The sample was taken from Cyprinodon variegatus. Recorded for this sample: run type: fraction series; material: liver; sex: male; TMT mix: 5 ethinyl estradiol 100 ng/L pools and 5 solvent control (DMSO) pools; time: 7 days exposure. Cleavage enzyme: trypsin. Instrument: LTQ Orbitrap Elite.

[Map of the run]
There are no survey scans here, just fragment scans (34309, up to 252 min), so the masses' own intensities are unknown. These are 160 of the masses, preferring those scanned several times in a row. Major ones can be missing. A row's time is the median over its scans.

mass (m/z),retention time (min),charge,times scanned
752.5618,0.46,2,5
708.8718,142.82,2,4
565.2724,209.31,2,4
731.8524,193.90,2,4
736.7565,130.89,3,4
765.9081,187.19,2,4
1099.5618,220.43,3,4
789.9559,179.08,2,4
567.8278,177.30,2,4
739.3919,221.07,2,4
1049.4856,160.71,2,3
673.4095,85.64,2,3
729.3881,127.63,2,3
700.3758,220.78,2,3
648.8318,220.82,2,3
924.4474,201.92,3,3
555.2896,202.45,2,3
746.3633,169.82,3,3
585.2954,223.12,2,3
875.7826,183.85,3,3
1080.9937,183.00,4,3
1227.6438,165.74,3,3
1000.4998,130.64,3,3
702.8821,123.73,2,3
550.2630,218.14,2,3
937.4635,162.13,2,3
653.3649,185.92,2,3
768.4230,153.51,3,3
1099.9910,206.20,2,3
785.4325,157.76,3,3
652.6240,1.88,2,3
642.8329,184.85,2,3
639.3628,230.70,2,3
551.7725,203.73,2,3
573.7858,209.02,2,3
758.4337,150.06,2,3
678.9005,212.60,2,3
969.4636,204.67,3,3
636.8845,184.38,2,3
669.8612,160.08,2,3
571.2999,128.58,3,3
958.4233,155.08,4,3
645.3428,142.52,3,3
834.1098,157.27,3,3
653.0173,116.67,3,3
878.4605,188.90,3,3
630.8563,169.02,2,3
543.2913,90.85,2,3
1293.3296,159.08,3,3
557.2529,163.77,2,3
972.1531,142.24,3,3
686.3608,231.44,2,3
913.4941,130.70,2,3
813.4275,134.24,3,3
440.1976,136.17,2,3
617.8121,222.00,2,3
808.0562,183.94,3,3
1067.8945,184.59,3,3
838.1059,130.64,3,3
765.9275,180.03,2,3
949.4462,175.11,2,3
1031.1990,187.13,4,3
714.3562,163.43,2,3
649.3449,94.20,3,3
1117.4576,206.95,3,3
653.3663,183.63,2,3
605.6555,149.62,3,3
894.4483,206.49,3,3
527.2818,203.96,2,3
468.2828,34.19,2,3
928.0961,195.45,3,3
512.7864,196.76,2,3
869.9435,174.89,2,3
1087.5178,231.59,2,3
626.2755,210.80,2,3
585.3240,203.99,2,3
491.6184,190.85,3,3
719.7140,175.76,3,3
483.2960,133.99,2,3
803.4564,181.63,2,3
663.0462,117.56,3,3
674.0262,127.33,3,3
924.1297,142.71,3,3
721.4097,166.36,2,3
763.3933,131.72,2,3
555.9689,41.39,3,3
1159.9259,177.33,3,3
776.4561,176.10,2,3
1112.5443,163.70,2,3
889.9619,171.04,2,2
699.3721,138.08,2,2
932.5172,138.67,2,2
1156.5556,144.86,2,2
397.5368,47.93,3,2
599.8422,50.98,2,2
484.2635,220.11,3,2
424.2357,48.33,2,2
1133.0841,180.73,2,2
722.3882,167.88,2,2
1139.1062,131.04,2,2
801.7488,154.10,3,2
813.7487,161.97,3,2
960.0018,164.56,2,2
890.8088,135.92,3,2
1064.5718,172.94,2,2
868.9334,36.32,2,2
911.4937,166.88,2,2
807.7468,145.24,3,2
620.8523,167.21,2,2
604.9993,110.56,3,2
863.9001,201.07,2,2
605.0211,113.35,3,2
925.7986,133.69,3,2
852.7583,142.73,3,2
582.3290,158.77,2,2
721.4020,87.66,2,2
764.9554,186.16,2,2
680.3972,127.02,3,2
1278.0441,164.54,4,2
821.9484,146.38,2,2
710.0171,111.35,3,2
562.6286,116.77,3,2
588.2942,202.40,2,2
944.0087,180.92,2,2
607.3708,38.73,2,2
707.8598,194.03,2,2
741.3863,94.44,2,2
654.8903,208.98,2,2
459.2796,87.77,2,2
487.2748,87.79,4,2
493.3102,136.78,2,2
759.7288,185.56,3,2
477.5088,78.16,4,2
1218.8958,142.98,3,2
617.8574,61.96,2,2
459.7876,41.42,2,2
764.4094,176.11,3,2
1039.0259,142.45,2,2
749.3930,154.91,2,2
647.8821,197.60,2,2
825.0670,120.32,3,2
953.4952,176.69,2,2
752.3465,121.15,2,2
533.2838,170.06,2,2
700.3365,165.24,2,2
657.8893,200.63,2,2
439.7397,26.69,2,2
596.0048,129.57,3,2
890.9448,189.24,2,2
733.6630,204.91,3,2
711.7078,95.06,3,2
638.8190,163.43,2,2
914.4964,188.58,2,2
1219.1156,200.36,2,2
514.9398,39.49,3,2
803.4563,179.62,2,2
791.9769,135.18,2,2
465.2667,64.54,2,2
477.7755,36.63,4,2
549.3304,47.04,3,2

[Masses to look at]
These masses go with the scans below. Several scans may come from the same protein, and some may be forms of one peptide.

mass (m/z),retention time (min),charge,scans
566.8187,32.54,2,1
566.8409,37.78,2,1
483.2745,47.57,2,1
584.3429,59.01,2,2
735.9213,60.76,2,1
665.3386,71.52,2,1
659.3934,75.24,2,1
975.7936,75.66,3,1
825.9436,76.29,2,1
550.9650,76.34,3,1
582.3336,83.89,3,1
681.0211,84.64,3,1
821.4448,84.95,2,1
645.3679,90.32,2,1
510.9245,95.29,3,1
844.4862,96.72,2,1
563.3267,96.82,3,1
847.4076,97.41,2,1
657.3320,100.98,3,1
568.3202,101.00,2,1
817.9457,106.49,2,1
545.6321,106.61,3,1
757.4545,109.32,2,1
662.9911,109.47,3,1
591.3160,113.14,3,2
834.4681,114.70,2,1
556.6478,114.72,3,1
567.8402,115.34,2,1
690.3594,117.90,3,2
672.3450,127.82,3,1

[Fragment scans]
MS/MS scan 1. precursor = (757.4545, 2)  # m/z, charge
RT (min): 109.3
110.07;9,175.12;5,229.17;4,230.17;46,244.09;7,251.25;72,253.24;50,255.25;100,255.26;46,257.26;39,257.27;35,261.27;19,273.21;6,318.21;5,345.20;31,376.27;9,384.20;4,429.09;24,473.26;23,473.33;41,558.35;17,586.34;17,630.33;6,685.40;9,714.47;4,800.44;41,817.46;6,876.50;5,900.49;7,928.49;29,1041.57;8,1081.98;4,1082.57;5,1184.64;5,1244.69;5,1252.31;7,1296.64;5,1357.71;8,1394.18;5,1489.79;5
Marked peaks:
376.27: y(1) +K(+229.16)
473.33: y(2) +P
714.47: y(4) +QL
345.20: b(1) +(+229.16)-D
473.26: b(2) +Q
586.34: b(3) +L
685.40: b(4) +V
800.44: b(5) +D
928.49: b(6) +Q
1041.57: b(7) +L
558.35: a(3)
900.49: a(6)
230.17: tag ion
Match: (+229.16)-DQLVDQLPK(+229.16) (confident)

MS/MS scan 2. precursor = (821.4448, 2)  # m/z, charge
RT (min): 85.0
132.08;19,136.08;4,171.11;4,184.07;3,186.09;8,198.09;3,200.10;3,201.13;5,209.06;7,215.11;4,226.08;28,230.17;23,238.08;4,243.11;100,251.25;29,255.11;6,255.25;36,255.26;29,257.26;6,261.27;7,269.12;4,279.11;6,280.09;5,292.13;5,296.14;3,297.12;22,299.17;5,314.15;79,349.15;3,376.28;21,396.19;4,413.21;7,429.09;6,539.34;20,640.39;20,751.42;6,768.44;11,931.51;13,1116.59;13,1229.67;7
Marked peaks:
376.28: y(1) +K(+229.16)
539.34: y(2) +Y
640.39: y(3) +T
768.44: y(4) +Q
931.51: y(5) +Y
1116.59: y(7) +GQ
1229.67: y(8) +I
243.11: b(2) +NQ
314.15: b(3) +A
413.21: b(4) +V
751.42: y(4)-NH3
226.08: b(2)-NH3
296.14: b(3)-H2O
297.12: b(3)-NH3
396.19: b(4)-NH3
215.11: a(2)
171.11: AV internal
186.09: GQ internal
200.10: QA internal
292.13: QY internal
299.17: QAV internal
349.15: GQY internal
136.08: imm. Y
230.17: tag ion
Match: NQAVIGQYQTYK(+229.16) (confident)

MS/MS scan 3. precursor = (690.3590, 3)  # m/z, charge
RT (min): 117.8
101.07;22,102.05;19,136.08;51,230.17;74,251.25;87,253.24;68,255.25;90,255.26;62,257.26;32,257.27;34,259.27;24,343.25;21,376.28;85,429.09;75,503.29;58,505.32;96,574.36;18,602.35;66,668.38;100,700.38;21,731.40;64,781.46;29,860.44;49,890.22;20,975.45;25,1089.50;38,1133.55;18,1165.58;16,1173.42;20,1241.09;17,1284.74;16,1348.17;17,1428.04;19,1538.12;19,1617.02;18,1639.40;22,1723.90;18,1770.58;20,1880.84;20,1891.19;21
Marked peaks:
376.28: y(1) +K(+229.16)
505.32: y(2) +E
668.38: y(3) +Y
781.46: y(4) +L
343.25: b(1) +(+229.16)-L
503.29: b(2) +C(+57.02)
602.35: b(3) +V
731.40: b(4) +E
860.44: b(5) +E
574.36: a(3)
101.07: imm. Q
102.05: imm. E
136.08: imm. Y
230.17: tag ion
Match: (+229.16)-LC(+57.02)VEEDGGAQLYEK(+229.16) (confident)

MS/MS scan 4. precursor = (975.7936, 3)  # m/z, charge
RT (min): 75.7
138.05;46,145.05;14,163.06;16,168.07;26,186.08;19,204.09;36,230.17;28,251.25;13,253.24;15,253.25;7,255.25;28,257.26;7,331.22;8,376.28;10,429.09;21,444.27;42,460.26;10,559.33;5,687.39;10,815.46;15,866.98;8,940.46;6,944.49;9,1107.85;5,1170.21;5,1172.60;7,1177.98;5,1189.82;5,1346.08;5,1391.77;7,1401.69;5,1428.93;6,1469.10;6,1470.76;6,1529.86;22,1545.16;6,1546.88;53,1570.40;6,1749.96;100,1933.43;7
Marked peaks:
376.28: y(1) +K(+229.16)
331.22: b(1) +(+229.16)-T
460.26: b(2) +E
559.33: b(3) +V
687.39: b(4) +Q
944.49: b(6) +QE
138.05: HexNAc fragment
168.07: HexNAc-2H2O
186.08: HexNAc-H2O
204.09: HexNAc
1546.88: Y0
1749.96: Y1
230.17: tag ion
Match: (+229.16)-TEVQQELN(+1378.48)K(+229.16) (fairly confident)

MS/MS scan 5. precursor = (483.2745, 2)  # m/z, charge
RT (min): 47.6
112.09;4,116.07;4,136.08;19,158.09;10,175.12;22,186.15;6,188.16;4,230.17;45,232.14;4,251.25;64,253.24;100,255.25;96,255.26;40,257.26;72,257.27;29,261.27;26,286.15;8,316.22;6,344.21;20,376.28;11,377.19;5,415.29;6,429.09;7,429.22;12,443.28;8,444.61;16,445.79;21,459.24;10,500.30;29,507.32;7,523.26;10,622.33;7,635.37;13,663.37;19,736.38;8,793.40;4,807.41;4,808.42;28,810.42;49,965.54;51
Marked peaks:
175.12: y(1) +R
232.14: y(2) +G
523.26: y(5) +GYA
622.33: y(6) +V
344.21: b(1) +(+229.16)-N
443.28: b(2) +V
500.30: b(3) +G
663.37: b(4) +Y
158.09: y(1)-NH3
286.15: y(3)-NH3
316.22: a(1)
415.29: a(2)
635.37: a(4)
965.54: parent
112.09: imm. R-NH3
136.08: imm. Y
230.17: tag ion
Match: (+229.16)-NVGYAGR (confident)

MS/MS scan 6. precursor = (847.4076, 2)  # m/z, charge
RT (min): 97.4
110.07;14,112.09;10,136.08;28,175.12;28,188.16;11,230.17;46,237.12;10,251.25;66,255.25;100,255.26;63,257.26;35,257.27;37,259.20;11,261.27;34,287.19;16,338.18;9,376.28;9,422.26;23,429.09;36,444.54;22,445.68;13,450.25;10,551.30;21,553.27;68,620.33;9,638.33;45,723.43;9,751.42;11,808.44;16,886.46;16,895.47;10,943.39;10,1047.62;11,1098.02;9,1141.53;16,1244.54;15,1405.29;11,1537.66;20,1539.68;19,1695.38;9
Marked peaks:
175.12: y(1) +R
338.18: y(2) +Y
553.27: y(4) +NT
943.39: y(8)
1244.54: y(11) +TSL
287.19: b(1) +(+229.16)-G
450.25: b(2) +Y
551.30: b(3) +T
638.33: b(4) +S
751.42: b(5) +L
808.44: b(6) +G
895.47: b(7) +S
1141.53: b(9) +MD
620.33: b(4)-H2O
259.20: a(1)
422.26: a(2)
723.43: a(5)
112.09: imm. R-NH3
136.08: imm. Y
230.17: tag ion
Match: (+229.16)-GYTSLGSMDNTYR (confident)

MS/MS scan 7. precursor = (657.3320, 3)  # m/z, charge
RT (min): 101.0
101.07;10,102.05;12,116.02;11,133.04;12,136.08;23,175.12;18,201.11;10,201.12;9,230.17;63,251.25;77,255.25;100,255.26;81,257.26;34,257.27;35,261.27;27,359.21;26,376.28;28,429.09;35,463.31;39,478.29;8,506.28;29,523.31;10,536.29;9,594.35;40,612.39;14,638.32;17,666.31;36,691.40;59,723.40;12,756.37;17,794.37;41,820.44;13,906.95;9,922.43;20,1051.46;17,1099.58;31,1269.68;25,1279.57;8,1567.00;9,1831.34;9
Marked peaks:
376.28: y(1) +K(+229.16)
463.31: y(2) +S
594.35: y(3) +M
691.40: y(4) +P
820.44: y(5) +E
359.21: b(1) +(+229.16)-E
506.28: b(2) +F
666.31: b(3) +C(+57.02)
794.37: b(4) +Q
922.43: b(5) +Q
478.29: a(2)
638.32: a(3)
101.07: imm. Q
102.05: imm. E
133.04: imm. C(cam)
230.17: tag ion
Match: (+229.16)-EFC(+57.02)QQEVEPMSK(+229.16) (confident)

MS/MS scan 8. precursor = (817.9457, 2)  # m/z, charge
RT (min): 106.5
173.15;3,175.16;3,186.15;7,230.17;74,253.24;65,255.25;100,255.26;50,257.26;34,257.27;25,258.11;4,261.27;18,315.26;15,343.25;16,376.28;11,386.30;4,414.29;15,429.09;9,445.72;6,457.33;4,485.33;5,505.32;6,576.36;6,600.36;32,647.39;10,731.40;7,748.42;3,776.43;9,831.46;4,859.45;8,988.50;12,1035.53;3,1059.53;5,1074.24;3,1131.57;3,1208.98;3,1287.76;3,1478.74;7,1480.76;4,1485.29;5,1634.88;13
Marked peaks:
376.28: y(1) +K(+229.16)
505.32: y(2) +E
576.36: y(3) +A
647.39: y(4) +A
776.43: y(5) +E
1035.53: y(7) +MQ
343.25: b(1) +(+229.16)-L
414.29: b(2) +A
485.33: b(3) +A
600.36: b(4) +D
731.40: b(5) +M
859.45: b(6) +Q
988.50: b(7) +E
1059.53: b(8) +A
315.26: a(1)
386.30: a(2)
457.33: a(3)
831.46: a(6)
1634.88: parent
258.11: AAD internal
230.17: tag ion
Match: (+229.16)-LAADMQEAAEK(+229.16) (confident)

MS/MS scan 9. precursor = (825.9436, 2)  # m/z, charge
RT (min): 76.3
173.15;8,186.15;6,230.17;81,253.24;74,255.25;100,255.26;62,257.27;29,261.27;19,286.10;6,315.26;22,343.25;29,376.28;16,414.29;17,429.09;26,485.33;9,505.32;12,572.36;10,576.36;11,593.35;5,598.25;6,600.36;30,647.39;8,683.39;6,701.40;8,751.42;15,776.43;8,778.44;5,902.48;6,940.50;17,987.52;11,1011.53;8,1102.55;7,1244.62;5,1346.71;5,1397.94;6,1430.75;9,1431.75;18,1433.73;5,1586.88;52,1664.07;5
Relative to scan 8, this peptide measures about 16.00 Da heavier. Shared peaks include scan 8's b(2), b(3), b(4), y(1), y(2), y(3), y(4) and y(5).
Marked peaks:
376.28: y(1) +K(+229.16)
505.32: y(2) +E
576.36: y(3) +A
647.39: y(4) +A
776.43: y(5) +E
343.25: b(1) +(+229.16)-L
414.29: b(2) +A
485.33: b(3) +A
600.36: b(4) +D
683.39: b(5)-CH4SO
940.50: b(7)-CH4SO
1011.53: b(8)-CH4SO
315.26: a(1)
572.36: a(4)
230.17: tag ion
Match: (+229.16)-LAADM(+15.99)QEAAEK(+229.16) (confident)

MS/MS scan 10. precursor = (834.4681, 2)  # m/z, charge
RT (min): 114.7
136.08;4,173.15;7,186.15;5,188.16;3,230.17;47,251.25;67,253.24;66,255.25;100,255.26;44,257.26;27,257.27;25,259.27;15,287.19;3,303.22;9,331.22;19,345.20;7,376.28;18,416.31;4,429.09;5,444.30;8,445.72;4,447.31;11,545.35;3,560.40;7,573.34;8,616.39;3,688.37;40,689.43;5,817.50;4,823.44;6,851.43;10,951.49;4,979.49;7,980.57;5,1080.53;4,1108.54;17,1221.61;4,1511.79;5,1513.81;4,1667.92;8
Marked peaks:
376.28: y(1) +K(+229.16)
447.31: y(2) +A
560.40: y(3) +L
817.50: y(5) +QE
980.57: y(6) +Y
331.22: b(1) +(+229.16)-T
444.30: b(2) +L
573.34: b(3) +E
688.37: b(4) +D
851.43: b(5) +Y
979.49: b(6) +Q
1108.54: b(7) +E
303.22: a(1)
416.31: a(2)
545.35: a(3)
823.44: a(5)
951.49: a(6)
1667.92: parent
136.08: imm. Y
230.17: tag ion
Match: (+229.16)-TLEDYQELAK(+229.16) (confident)

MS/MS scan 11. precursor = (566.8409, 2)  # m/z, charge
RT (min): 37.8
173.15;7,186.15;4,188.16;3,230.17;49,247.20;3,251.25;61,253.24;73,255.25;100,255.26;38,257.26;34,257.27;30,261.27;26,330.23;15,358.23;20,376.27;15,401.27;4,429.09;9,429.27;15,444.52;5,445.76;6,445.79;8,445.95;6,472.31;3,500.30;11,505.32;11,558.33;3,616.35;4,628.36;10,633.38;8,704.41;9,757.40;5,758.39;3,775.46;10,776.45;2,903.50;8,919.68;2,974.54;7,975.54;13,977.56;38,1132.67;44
Marked peaks:
376.27: y(1) +K(+229.16)
633.38: y(4) +EGA
704.41: y(5) +A
358.23: b(1) +(+229.16)-Q
429.27: b(2) +A
500.30: b(3) +A
757.40: b(6) +EGA
616.35: y(4)-NH3
330.23: a(1)
401.27: a(2)
472.31: a(3)
558.33: parent-NH3 2+
1132.67: parent
230.17: tag ion
Match: (+229.16)-QAAEGAK(+229.16) (doubtful)

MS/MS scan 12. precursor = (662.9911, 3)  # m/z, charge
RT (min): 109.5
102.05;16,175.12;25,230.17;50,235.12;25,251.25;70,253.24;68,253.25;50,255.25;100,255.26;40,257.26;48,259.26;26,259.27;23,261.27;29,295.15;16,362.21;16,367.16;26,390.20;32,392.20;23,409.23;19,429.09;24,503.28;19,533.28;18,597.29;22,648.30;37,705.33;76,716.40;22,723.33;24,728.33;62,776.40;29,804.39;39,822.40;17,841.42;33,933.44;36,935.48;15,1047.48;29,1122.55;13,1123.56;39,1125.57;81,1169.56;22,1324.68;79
Marked peaks:
175.12: y(1) +R
409.23: y(3) +PH
597.29: y(5) +GM
728.33: y(6) +M
841.42: y(7) +I
533.28: b(3) +(+229.16)-SSE
648.30: b(4) +N(+0.98)
705.33: b(5) +G
804.39: b(6) +V
933.44: b(7) +E
1047.48: b(8) +N
295.15: y(2)-NH3
392.20: y(3)-NH3
776.40: a(6)
102.05: imm. E
230.17: tag ion
Match: (+229.16)-SSEN(+0.98)GVENVIMGMPHR (confident)

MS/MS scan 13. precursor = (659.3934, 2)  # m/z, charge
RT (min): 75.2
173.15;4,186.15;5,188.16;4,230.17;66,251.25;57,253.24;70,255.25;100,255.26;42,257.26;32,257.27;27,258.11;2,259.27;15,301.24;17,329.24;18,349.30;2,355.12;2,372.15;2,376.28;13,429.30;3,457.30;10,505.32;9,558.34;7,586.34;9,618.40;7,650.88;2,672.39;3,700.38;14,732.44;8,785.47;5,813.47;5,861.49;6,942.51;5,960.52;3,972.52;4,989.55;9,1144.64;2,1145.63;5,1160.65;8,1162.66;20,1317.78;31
Marked peaks:
376.28: y(1) +K(+229.16)
505.32: y(2) +E
618.40: y(3) +L
732.44: y(4) +N
861.49: y(5) +E
989.55: y(6) +Q
329.24: b(1) +(+229.16)-V
457.30: b(2) +Q
586.34: b(3) +E
700.38: b(4) +N
813.47: b(5) +L
942.51: b(6) +E
972.52: y(6)-NH3
301.24: a(1)
429.30: a(2)
558.34: a(3)
672.39: a(4)
785.47: a(5)
650.88: parent-NH3 2+
1317.78: parent
372.15: QEN internal
230.17: tag ion
Match: (+229.16)-VQENLEK(+229.16) (fairly confident)

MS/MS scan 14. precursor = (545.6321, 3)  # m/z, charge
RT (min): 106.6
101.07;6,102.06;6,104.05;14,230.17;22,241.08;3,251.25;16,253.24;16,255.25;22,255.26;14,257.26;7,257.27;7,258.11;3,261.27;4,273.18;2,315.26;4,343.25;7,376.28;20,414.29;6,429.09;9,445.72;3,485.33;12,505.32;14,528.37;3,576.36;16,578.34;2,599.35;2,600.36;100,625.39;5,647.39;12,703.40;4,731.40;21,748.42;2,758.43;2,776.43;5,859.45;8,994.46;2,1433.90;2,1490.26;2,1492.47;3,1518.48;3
The same neutral mass as scan 8, at another charge and at about the same time. Recurring here: scan 8's b(4), b(5), b(6), y(1), y(2), y(3), y(4) and y(5).
Marked peaks:
376.28: y(1) +K(+229.16)
505.32: y(2) +E
576.36: y(3) +A
647.39: y(4) +A
776.43: y(5) +E
343.25: b(1) +(+229.16)-L
414.29: b(2) +A
485.33: b(3) +A
600.36: b(4) +D
731.40: b(5) +M
859.45: b(6) +Q
758.43: y(5)-H2O
315.26: a(1)
703.40: a(5)
258.11: QE internal
101.07: imm. Q
102.06: imm. E
104.05: imm. M
230.17: tag ion
Match: (+229.16)-LAADMQEAAEK(+229.16) (confident)

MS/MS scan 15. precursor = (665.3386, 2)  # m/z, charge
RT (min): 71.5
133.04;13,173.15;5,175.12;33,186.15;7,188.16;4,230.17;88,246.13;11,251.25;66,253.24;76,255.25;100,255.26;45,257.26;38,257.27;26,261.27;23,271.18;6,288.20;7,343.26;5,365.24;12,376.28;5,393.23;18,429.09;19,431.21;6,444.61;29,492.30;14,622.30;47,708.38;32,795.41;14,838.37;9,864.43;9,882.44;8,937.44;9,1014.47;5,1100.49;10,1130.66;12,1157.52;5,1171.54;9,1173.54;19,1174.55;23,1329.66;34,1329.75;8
Marked peaks:
175.12: y(1) +R
288.20: y(2) +I
622.30: y(5) +SSC(+57.02)
838.37: y(7) +TD
937.44: y(8) +V
393.23: b(1) +(+229.16)-Y
492.30: b(2) +V
708.38: b(4) +TD
795.41: b(5) +S
882.44: b(6) +S
271.18: y(2)-NH3
431.21: y(3)-NH3
864.43: b(6)-H2O
365.24: a(1)
1329.66: parent
133.04: imm. C(cam)
230.17: tag ion
Match: (+229.16)-YVTDSSC(+57.02)IR (confident)

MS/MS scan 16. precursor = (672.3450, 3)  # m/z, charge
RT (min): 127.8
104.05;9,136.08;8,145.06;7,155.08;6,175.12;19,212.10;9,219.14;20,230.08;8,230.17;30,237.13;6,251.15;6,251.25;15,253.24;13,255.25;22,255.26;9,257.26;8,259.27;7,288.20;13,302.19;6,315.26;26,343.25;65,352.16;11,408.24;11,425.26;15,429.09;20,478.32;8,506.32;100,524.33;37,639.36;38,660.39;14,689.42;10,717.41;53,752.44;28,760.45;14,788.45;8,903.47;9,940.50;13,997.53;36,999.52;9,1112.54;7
Marked peaks:
175.12: y(1) +R
288.20: y(2) +L
425.26: y(3) +H
524.33: y(4) +V
639.36: y(5) +D
752.44: y(6) +L
940.50: y(8) +GM
997.53: y(9) +G
343.25: b(1) +(+229.16)-I
506.32: b(2) +Y
660.39: b(4) +PG
717.41: b(5) +G
788.45: b(6) +A
903.47: b(7) +D
408.24: y(3)-NH3
315.26: a(1)
478.32: a(2)
689.42: a(5)
760.45: a(6)
155.08: PG internal
212.10: PGG internal
230.08: N(+0.98)GG internal
237.13: VH internal
251.15: HL internal
352.16: DVH internal
104.05: imm. M
136.08: imm. Y
230.17: tag ion
Match: (+229.16)-IYPGGADN(+0.98)GGMLDVHLR (fairly confident)

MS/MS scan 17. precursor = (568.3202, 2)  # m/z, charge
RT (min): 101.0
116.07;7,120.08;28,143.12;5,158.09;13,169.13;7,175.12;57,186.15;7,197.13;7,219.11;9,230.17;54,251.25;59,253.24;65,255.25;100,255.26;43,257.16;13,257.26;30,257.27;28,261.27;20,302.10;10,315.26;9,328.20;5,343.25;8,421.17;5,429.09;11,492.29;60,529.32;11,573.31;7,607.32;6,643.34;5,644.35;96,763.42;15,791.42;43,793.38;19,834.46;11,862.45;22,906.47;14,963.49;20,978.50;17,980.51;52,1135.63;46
Marked peaks:
175.12: y(1) +R
492.29: y(4) +FAV
607.32: y(5) +D
793.38: y(7) +GE
343.25: b(1) +(+229.16)-L
529.32: b(3) +GE
644.35: b(4) +D
791.42: b(5) +F
862.45: b(6) +A
158.09: y(1)-NH3
257.16: y(2)-NH3
328.20: y(3)-NH3
315.26: a(1)
763.42: a(5)
834.46: a(6)
1135.63: parent
302.10: GED internal
120.08: imm. F
230.17: tag ion
Match: (+229.16)-LGEDFAVR (confident)

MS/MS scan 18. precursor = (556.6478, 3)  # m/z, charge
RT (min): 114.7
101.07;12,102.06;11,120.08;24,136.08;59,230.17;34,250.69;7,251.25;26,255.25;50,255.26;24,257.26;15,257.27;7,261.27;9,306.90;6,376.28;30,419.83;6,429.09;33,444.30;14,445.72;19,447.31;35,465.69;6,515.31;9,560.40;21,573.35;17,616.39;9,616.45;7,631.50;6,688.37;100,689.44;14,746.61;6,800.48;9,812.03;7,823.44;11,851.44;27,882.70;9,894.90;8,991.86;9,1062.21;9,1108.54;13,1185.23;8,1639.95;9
Same neutral mass as scan 10, at another charge and at about the same time. Recurring here: scan 10's b(2), b(3), b(4), b(5), b(7), y(1), y(2) and y(3).
Marked peaks:
376.28: y(1) +K(+229.16)
447.31: y(2) +A
560.40: y(3) +L
689.44: y(4) +E
444.30: b(2) +(+229.16)-TL
573.35: b(3) +E
688.37: b(4) +D
851.44: b(5) +Y
1108.54: b(7) +QE
800.48: y(5)-NH3
823.44: a(5)
101.07: imm. Q
102.06: imm. E
136.08: imm. Y
230.17: tag ion
Match: (+229.16)-TLEDYQELAK(+229.16) (confident)

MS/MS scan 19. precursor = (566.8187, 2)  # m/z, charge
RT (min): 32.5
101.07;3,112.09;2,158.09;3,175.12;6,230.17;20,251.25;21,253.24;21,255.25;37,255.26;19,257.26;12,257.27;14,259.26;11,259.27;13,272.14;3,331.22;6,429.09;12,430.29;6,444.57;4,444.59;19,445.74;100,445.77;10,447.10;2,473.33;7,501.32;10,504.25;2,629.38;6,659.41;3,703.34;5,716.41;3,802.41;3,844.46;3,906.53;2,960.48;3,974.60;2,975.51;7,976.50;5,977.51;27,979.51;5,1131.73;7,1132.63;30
Marked peaks:
175.12: y(1) +R
504.25: y(4) +SQN
703.34: y(6) +AQ
802.41: y(7) +V
331.22: b(1) +(+229.16)-T
430.29: b(2) +V
501.32: b(3) +A
629.38: b(4) +Q
716.41: b(5) +S
844.46: b(6) +Q
158.09: y(1)-NH3
272.14: y(2)-NH3
473.33: a(3)
1132.63: parent
101.07: imm. Q
112.09: imm. R-NH3
230.17: tag ion
Match: (+229.16)-TVAQSQNR (fairly confident)

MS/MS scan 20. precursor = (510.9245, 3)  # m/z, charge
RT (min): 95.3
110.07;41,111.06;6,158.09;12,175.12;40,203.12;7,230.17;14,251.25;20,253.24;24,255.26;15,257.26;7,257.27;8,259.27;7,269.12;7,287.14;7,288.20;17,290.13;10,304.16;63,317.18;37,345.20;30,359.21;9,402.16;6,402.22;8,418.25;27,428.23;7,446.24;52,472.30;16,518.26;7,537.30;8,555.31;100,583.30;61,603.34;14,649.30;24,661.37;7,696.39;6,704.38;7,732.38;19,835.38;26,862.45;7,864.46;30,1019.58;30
Marked peaks:
175.12: y(1) +R
304.16: y(2) +E
518.26: y(4) +VD
649.30: y(5) +M
835.38: y(6) +W
345.20: b(1) +(+229.16)-D
446.24: b(2) +T
583.30: b(3) +H
696.39: b(4) +I
158.09: y(1)-NH3
287.14: y(2)-NH3
402.16: y(3)-NH3
428.23: b(2)-H2O
864.46: b(5)-H2O
418.25: a(2)
555.31: a(3)
110.07: imm. H
230.17: tag ion
Match: (+229.16)-DTHIWMVDER (confident)

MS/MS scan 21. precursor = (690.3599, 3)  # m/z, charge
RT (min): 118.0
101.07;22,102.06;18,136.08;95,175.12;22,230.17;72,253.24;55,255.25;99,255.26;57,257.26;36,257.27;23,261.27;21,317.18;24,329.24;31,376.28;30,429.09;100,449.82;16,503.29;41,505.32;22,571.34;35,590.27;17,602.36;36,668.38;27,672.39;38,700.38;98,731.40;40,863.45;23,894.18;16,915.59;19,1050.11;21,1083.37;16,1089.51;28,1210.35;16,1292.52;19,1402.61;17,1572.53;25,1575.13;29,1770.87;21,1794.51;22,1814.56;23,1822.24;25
The same precursor as scan 3 and at about the same time. The peaks in common include that scan's b(2), b(3), b(4), y(1), y(2) and y(3).
Marked peaks:
376.28: y(1) +K(+229.16)
505.32: y(2) +E
668.38: y(3) +Y
503.29: b(2) +(+229.16)-LC(+57.02)
602.36: b(3) +V
731.40: b(4) +E
1089.51: b(8)
101.07: imm. Q
102.06: imm. E
136.08: imm. Y
230.17: tag ion
Match: (+229.16)-LC(+57.02)VEEDGGAQLYEK(+229.16) (confident)

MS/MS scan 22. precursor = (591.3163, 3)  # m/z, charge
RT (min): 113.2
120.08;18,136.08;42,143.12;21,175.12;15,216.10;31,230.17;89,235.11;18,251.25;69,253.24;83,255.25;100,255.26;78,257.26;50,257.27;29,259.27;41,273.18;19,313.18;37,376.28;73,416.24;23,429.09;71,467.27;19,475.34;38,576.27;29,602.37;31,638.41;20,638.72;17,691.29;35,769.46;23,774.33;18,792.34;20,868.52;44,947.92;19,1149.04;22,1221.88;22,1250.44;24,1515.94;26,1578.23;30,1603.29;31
Marked peaks:
376.28: y(1) +K(+229.16)
475.34: y(2) +V
638.41: y(3) +Y
416.24: b(2) +(+229.16)-DA
576.27: b(3) +C(+57.02)
691.29: b(4) +D
792.34: b(5) +T
774.33: b(5)-H2O
136.08: imm. Y
230.17: tag ion
Match: (+229.16)-DAC(+57.02)DTALSAYVK(+229.16) (confident)

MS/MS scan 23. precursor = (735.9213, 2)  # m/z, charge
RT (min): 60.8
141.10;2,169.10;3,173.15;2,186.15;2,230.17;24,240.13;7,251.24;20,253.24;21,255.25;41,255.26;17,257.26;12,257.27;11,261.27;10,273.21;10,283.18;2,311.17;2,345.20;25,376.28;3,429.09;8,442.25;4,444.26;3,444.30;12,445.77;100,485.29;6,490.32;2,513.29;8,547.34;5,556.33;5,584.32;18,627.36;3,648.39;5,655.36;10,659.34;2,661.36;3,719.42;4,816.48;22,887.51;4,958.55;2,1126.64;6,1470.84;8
Marked peaks:
376.28: y(1) +K(+229.16)
490.32: y(2) +N
547.34: y(3) +G
648.39: y(4) +T
719.42: y(5) +A
816.48: y(6) +P
887.51: y(7) +A
958.55: y(8) +A
1126.64: y(10) +PA
345.20: b(1) +(+229.16)-D
442.25: b(2) +P
513.29: b(3) +A
584.32: b(4) +A
655.36: b(5) +A
485.29: a(3)
556.33: a(4)
627.36: a(5)
1470.84: parent
240.13: PAA internal
311.17: PAAA internal
230.17: tag ion
Match: (+229.16)-DPAAAPATGNK(+229.16) (confident)

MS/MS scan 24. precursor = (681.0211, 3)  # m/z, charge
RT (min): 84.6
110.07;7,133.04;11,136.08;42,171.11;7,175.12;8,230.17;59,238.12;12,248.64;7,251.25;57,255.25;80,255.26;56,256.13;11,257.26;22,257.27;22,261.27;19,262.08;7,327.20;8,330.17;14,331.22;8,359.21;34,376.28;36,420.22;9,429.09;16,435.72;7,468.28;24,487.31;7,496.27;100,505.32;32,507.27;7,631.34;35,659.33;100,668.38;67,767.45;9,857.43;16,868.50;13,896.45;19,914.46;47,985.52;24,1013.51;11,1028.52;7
Marked peaks:
376.28: y(1) +K(+229.16)
505.32: y(2) +E
668.38: y(3) +Y
767.45: y(4) +V
868.50: y(5) +T
1028.52: y(6) +C(+57.02)
359.21: b(1) +(+229.16)-E
496.27: b(2) +H
248.64: b(2) 2+
659.33: b(3) +Y
330.17: b(3) 2+
857.43: b(5) +PT
914.46: b(6) +G
1013.51: b(7) +V
507.27: b(7) 2+
487.31: y(2)-H2O
420.22: b(5)-H2O 2+
896.45: b(6)-H2O
331.22: a(1)
468.28: a(2)
631.34: a(3)
238.12: PTG-H2O internal
256.13: PTG internal
262.08: C(+57.02)T internal
110.07: imm. H
133.04: imm. C(cam)
136.08: imm. Y
230.17: tag ion
Match: (+229.16)-EHYPTGVC(+57.02)TVYEK(+229.16) (confident)

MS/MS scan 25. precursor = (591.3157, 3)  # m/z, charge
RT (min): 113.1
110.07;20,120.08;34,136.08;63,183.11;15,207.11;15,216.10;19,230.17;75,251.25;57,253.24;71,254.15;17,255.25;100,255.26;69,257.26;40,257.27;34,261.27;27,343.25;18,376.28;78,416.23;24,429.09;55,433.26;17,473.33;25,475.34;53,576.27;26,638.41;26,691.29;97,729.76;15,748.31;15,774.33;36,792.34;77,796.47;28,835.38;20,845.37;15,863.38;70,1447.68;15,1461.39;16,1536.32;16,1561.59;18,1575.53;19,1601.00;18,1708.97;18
The same precursor as scan 22 and at about the same time. Shared peaks include that scan's b(2), b(3), b(4), b(5), y(1), y(2) and y(3).
Marked peaks:
376.28: y(1) +K(+229.16)
475.34: y(2) +V
638.41: y(3) +Y
796.47: y(5) +SA
416.23: b(2) +(+229.16)-DA
576.27: b(3) +C(+57.02)
691.29: b(4) +D
792.34: b(5) +T
863.38: b(6) +A
774.33: b(5)-H2O
845.37: b(6)-H2O
835.38: a(6)
136.08: imm. Y
230.17: tag ion
Match: (+229.16)-DAC(+57.02)DTALSAYVK(+229.16) (confident)

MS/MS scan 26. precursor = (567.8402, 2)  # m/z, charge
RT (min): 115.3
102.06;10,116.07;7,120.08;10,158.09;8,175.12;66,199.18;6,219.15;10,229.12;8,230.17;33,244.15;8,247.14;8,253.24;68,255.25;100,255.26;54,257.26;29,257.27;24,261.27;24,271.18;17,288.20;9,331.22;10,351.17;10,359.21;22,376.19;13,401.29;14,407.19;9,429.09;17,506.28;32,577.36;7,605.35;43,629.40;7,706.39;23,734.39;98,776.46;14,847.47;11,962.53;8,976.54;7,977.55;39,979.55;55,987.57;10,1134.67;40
Marked peaks:
175.12: y(1) +R
288.20: y(2) +I
401.29: y(3) +I
629.40: y(5) +VE
776.46: y(6) +F
359.21: b(1) +(+229.16)-E
506.28: b(2) +F
605.35: b(3) +V
734.39: b(4) +E
847.47: b(5) +I
158.09: y(1)-NH3
271.18: y(2)-NH3
331.22: a(1)
577.36: a(3)
706.39: a(4)
1134.67: parent
376.19: FVE internal
102.06: imm. E
120.08: imm. F
230.17: tag ion
Match: (+229.16)-EFVEIIR (confident)

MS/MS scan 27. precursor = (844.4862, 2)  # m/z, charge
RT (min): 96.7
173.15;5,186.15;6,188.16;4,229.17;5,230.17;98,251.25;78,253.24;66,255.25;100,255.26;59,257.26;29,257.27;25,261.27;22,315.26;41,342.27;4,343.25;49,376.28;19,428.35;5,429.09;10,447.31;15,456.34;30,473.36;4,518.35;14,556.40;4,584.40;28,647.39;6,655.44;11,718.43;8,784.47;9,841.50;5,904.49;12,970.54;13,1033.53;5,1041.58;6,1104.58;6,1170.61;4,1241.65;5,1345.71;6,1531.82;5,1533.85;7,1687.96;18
Marked peaks:
376.28: y(1) +K(+229.16)
447.31: y(2) +A
518.35: y(3) +A
647.39: y(4) +E
718.43: y(5) +A
904.49: y(7) +GE
1033.53: y(8) +E
1104.58: y(9) +A
1345.71: y(11) +IQ
343.25: b(1) +(+229.16)-I
456.34: b(2) +I
584.40: b(3) +Q
655.44: b(4) +A
784.47: b(5) +E
841.50: b(6) +G
970.54: b(7) +E
1041.58: b(8) +A
1170.61: b(9) +E
1241.65: b(10) +A
315.26: a(1)
428.35: a(2)
556.40: a(3)
1687.96: parent
230.17: tag ion
Match: (+229.16)-IIQAEGEAEAAK(+229.16) (confident)

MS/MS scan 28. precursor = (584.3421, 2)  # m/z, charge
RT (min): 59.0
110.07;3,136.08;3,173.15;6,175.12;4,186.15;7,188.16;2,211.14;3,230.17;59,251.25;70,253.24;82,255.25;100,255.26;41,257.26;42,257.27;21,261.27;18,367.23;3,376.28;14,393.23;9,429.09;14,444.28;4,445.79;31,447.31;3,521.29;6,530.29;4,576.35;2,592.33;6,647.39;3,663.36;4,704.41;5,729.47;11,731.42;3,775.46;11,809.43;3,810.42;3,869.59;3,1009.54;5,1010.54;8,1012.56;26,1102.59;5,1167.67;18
Marked peaks:
376.28: y(1) +K(+229.16)
576.35: y(3) +AE
647.39: y(4) +A
704.41: y(5) +G
775.46: y(6) +A
393.23: b(1) +(+229.16)-Y
521.29: b(3) +AG
592.33: b(4) +A
663.36: b(5) +A
1167.67: parent
136.08: imm. Y
230.17: tag ion
Match: (+229.16)-YAGAAEK(+229.16) (fairly confident)

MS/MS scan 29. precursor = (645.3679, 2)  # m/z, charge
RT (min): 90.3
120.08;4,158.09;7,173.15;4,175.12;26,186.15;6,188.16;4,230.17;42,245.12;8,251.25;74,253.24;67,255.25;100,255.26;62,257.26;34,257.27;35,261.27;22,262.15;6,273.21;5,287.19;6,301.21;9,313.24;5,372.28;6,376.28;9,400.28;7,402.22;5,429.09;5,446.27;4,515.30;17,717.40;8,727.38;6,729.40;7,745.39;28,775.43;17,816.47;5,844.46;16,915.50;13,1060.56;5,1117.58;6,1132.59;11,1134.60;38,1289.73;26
Marked peaks:
175.12: y(1) +R
262.15: y(2) +S
446.27: y(4) +AI
775.43: y(7) +ETV
287.19: b(1) +(+229.16)-G
400.28: b(2) +L
515.30: b(3) +D
745.39: b(5) +ET
844.46: b(6) +V
915.50: b(7) +A
158.09: y(1)-NH3
245.12: y(2)-NH3
727.38: b(5)-H2O
372.28: a(2)
717.40: a(5)
816.47: a(6)
1289.73: parent
230.17: tag ion
Match: (+229.16)-GLDETVAISR (confident)

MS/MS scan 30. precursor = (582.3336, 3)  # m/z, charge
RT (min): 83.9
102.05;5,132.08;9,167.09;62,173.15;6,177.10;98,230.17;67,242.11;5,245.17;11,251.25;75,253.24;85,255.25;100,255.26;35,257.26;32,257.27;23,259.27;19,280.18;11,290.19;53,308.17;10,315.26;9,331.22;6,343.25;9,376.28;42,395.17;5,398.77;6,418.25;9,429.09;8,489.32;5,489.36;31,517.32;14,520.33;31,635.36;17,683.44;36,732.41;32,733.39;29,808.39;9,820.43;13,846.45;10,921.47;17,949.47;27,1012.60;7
Marked peaks:
376.28: y(1) +K(+229.16)
489.36: y(2) +I
683.44: y(3) +H(+57.02)
398.77: y(4) 2+ +I
1012.60: y(6) +SE
331.22: b(1) +(+229.16)-T
418.25: b(2) +S
517.32: b(3) +V
733.39: b(5) +TD
820.43: b(6) +S
949.47: b(7) +E
489.32: a(3)
921.47: a(7)
102.05: imm. E
230.17: tag ion
Match: (+229.16)-TSVTDSEIH(+57.02)IK(+229.16) (fairly confident)

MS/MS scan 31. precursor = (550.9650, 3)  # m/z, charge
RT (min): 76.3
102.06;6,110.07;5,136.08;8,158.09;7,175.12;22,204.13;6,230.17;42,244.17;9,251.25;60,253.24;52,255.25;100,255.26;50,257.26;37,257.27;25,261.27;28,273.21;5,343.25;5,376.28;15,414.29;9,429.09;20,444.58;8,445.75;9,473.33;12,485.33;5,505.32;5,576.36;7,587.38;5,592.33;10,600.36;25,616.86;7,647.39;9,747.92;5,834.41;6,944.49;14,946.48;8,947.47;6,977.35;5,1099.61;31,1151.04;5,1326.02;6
The same neutral mass as scan 9, at another charge and at about the same time. Shared peaks include scan 9's b(1), b(2), b(3), b(4), y(1), y(2), y(3) and y(4).
Marked peaks:
376.28: y(1) +K(+229.16)
505.32: y(2) +E
576.36: y(3) +A
647.39: y(4) +A
343.25: b(1) +(+229.16)-L
414.29: b(2) +A
485.33: b(3) +A
600.36: b(4) +D
102.06: imm. E
230.17: tag ion
Match: (+229.16)-LAADM(+15.99)QEAAEK(+229.16) (fairly confident)

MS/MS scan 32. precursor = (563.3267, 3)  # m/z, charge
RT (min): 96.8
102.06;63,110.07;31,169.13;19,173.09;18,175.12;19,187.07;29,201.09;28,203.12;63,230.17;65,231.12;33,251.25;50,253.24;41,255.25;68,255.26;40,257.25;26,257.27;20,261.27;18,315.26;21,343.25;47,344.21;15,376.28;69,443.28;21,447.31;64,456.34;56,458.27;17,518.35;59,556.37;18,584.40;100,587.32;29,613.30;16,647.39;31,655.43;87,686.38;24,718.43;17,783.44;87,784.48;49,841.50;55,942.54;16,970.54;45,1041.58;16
Same neutral mass as scan 27, in a different charge state and at about the same time. Recurring here: that scan's b(6), b(7), b(8), y(1), y(2), y(3), y(4) and y(5).
Marked peaks:
376.28: y(1) +K(+229.16)
447.31: y(2) +A
518.35: y(3) +A
647.39: y(4) +E
718.43: y(5) +A
343.25: b(1) +(+229.16)-I
456.34: b(2) +I
584.40: b(3) +Q
655.43: b(4) +A
784.48: b(5) +E
841.50: b(6) +G
970.54: b(7) +E
1041.58: b(8) +A
315.26: a(1)
942.54: a(7)
173.09: AE-CO internal
187.07: EG internal
201.09: AE internal
102.06: imm. E
230.17: tag ion
Match: (+229.16)-IIQAEGEAEAAK(+229.16) (confident)

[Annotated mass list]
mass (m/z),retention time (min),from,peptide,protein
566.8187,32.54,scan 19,(+229.16)-TVAQSQNR,Prohibitin (A0A3Q2DDT2)
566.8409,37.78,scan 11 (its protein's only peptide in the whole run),(+229.16)-QAAEGAK(+229.16) (only a guess),"Coiled-coil and C2 domain-containing protein 1B (A0A3Q2DKJ7), if the peptide is right (rests on one peptide)"
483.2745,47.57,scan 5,(+229.16)-NVGYAGR,2-oxoglutarate dehydrogenase complex component E1 (A0A3Q2CMN0)
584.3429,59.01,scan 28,(+229.16)-YAGAAEK(+229.16),Hexose-6-phosphate dehydrogenase (glucose 1-dehydrogenase) (A0A3Q2CHZ9)
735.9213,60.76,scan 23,(+229.16)-DPAAAPATGNK(+229.16),2-oxoglutarate dehydrogenase complex component E1 (A0A3Q2CMN0)
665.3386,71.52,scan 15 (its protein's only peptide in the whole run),(+229.16)-YVTDSSC(+57.02)IR,"Renalase, FAD-dependent amine oxidase (A0A3Q2FGM8) (rests on one peptide)"
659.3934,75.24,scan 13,(+229.16)-VQENLEK(+229.16),Hexose-6-phosphate dehydrogenase (glucose 1-dehydrogenase) (A0A3Q2CHZ9)
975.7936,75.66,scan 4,(+229.16)-TEVQQELN(+1378.48)K(+229.16),Hexose-6-phosphate dehydrogenase (glucose 1-dehydrogenase) (A0A3Q2CHZ9)
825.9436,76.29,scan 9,(+229.16)-LAADM(+15.99)QEAAEK(+229.16),Hexose-6-phosphate dehydrogenase (glucose 1-dehydrogenase) (A0A3Q2CHZ9)
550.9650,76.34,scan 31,(+229.16)-LAADM(+15.99)QEAAEK(+229.16),Hexose-6-phosphate dehydrogenase (glucose 1-dehydrogenase) (A0A3Q2CHZ9)
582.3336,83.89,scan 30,(+229.16)-TSVTDSEIH(+57.02)IK(+229.16),Retinol dehydrogenase 7-like (A0A3Q2CP54)
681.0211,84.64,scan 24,(+229.16)-EHYPTGVC(+57.02)TVYEK(+229.16),F-actin-capping protein subunit alpha (A0A3Q2GK86)
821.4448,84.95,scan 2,NQAVIGQYQTYK(+229.16),Hexose-6-phosphate dehydrogenase (glucose 1-dehydrogenase) (A0A3Q2CHZ9)
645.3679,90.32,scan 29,(+229.16)-GLDETVAISR,2-oxoglutarate dehydrogenase complex component E1 (A0A3Q2CMN0)
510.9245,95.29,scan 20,(+229.16)-DTHIWMVDER,Hexose-6-phosphate dehydrogenase (glucose 1-dehydrogenase) (A0A3Q2CHZ9)
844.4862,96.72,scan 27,(+229.16)-IIQAEGEAEAAK(+229.16),Prohibitin (A0A3Q2DDT2)
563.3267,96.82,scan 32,(+229.16)-IIQAEGEAEAAK(+229.16),Prohibitin (A0A3Q2DDT2)
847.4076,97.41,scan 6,(+229.16)-GYTSLGSMDNTYR,FAD synthase (A0A3Q2DK69)
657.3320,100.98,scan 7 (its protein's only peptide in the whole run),(+229.16)-EFC(+57.02)QQEVEPMSK(+229.16),Ubiquitin thioesterase (A0A3Q2CN41) (rests on one peptide)
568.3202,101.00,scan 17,(+229.16)-LGEDFAVR,2-oxoglutarate dehydrogenase complex component E1 (A0A3Q2CMN0)
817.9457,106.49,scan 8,(+229.16)-LAADMQEAAEK(+229.16),Hexose-6-phosphate dehydrogenase (glucose 1-dehydrogenase) (A0A3Q2CHZ9)
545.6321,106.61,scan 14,(+229.16)-LAADMQEAAEK(+229.16),Hexose-6-phosphate dehydrogenase (glucose 1-dehydrogenase) (A0A3Q2CHZ9)
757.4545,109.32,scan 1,(+229.16)-DQLVDQLPK(+229.16),FAD synthase (A0A3Q2DK69)
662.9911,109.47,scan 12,(+229.16)-SSEN(+0.98)GVENVIMGMPHR,2-oxoglutarate dehydrogenase complex component E1 (A0A3Q2CMN0)
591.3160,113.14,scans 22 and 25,(+229.16)-DAC(+57.02)DTALSAYVK(+229.16),F-actin-capping protein subunit alpha (A0A3Q2GK86)
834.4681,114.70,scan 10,(+229.16)-TLEDYQELAK(+229.16),Hexose-6-phosphate dehydrogenase (glucose 1-dehydrogenase) (A0A3Q2CHZ9)
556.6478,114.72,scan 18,(+229.16)-TLEDYQELAK(+229.16),Hexose-6-phosphate dehydrogenase (glucose 1-dehydrogenase) (A0A3Q2CHZ9)
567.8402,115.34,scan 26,(+229.16)-EFVEIIR,F-actin-capping protein subunit alpha (A0A3Q2GK86)
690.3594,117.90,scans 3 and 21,(+229.16)-LC(+57.02)VEEDGGAQLYEK(+229.16),Hexose-6-phosphate dehydrogenase (glucose 1-dehydrogenase) (A0A3Q2CHZ9)
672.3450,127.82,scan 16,(+229.16)-IYPGGADN(+0.98)GGMLDVHLR,Hexose-6-phosphate dehydrogenase (glucose 1-dehydrogenase) (A0A3Q2CHZ9)

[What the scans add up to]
- Scans 1 and 6: 2 peptides of FAD synthase (A0A3Q2DK69). These scans cover residues 312-320 and 515-527 of its 559 residues.
- Scans 2, 3, 4, 8, 9, 10, 13, 14, 16, 18, 20, 21, 28 and 31: 9 peptides of Hexose-6-phosphate dehydrogenase (glucose 1-dehydrogenase) (A0A3Q2CHZ9). These scans cover residues 118-127, 154-160, 311-331, 500-516, 566-576, 612-621, 661-674 and 760-766 of its 790 residues.
- Scans 5, 12, 17, 23 and 29: 5 peptides of 2-oxoglutarate dehydrogenase complex component E1 (A0A3Q2CMN0). These scans cover residues 316-331, 831-838, 938-947 and 1000-1017 of its 1041 residues.
- Scans 19, 27 and 32: 2 peptides of Prohibitin (A0A3Q2DDT2). These scans cover residues 209-220 and 247-254 of its 283 residues.
- Scans 22, 24, 25 and 26: 3 peptides of F-actin-capping protein subunit alpha (A0A3Q2GK86). These scans cover residues 122-146 and 227-233 of its 286 residues.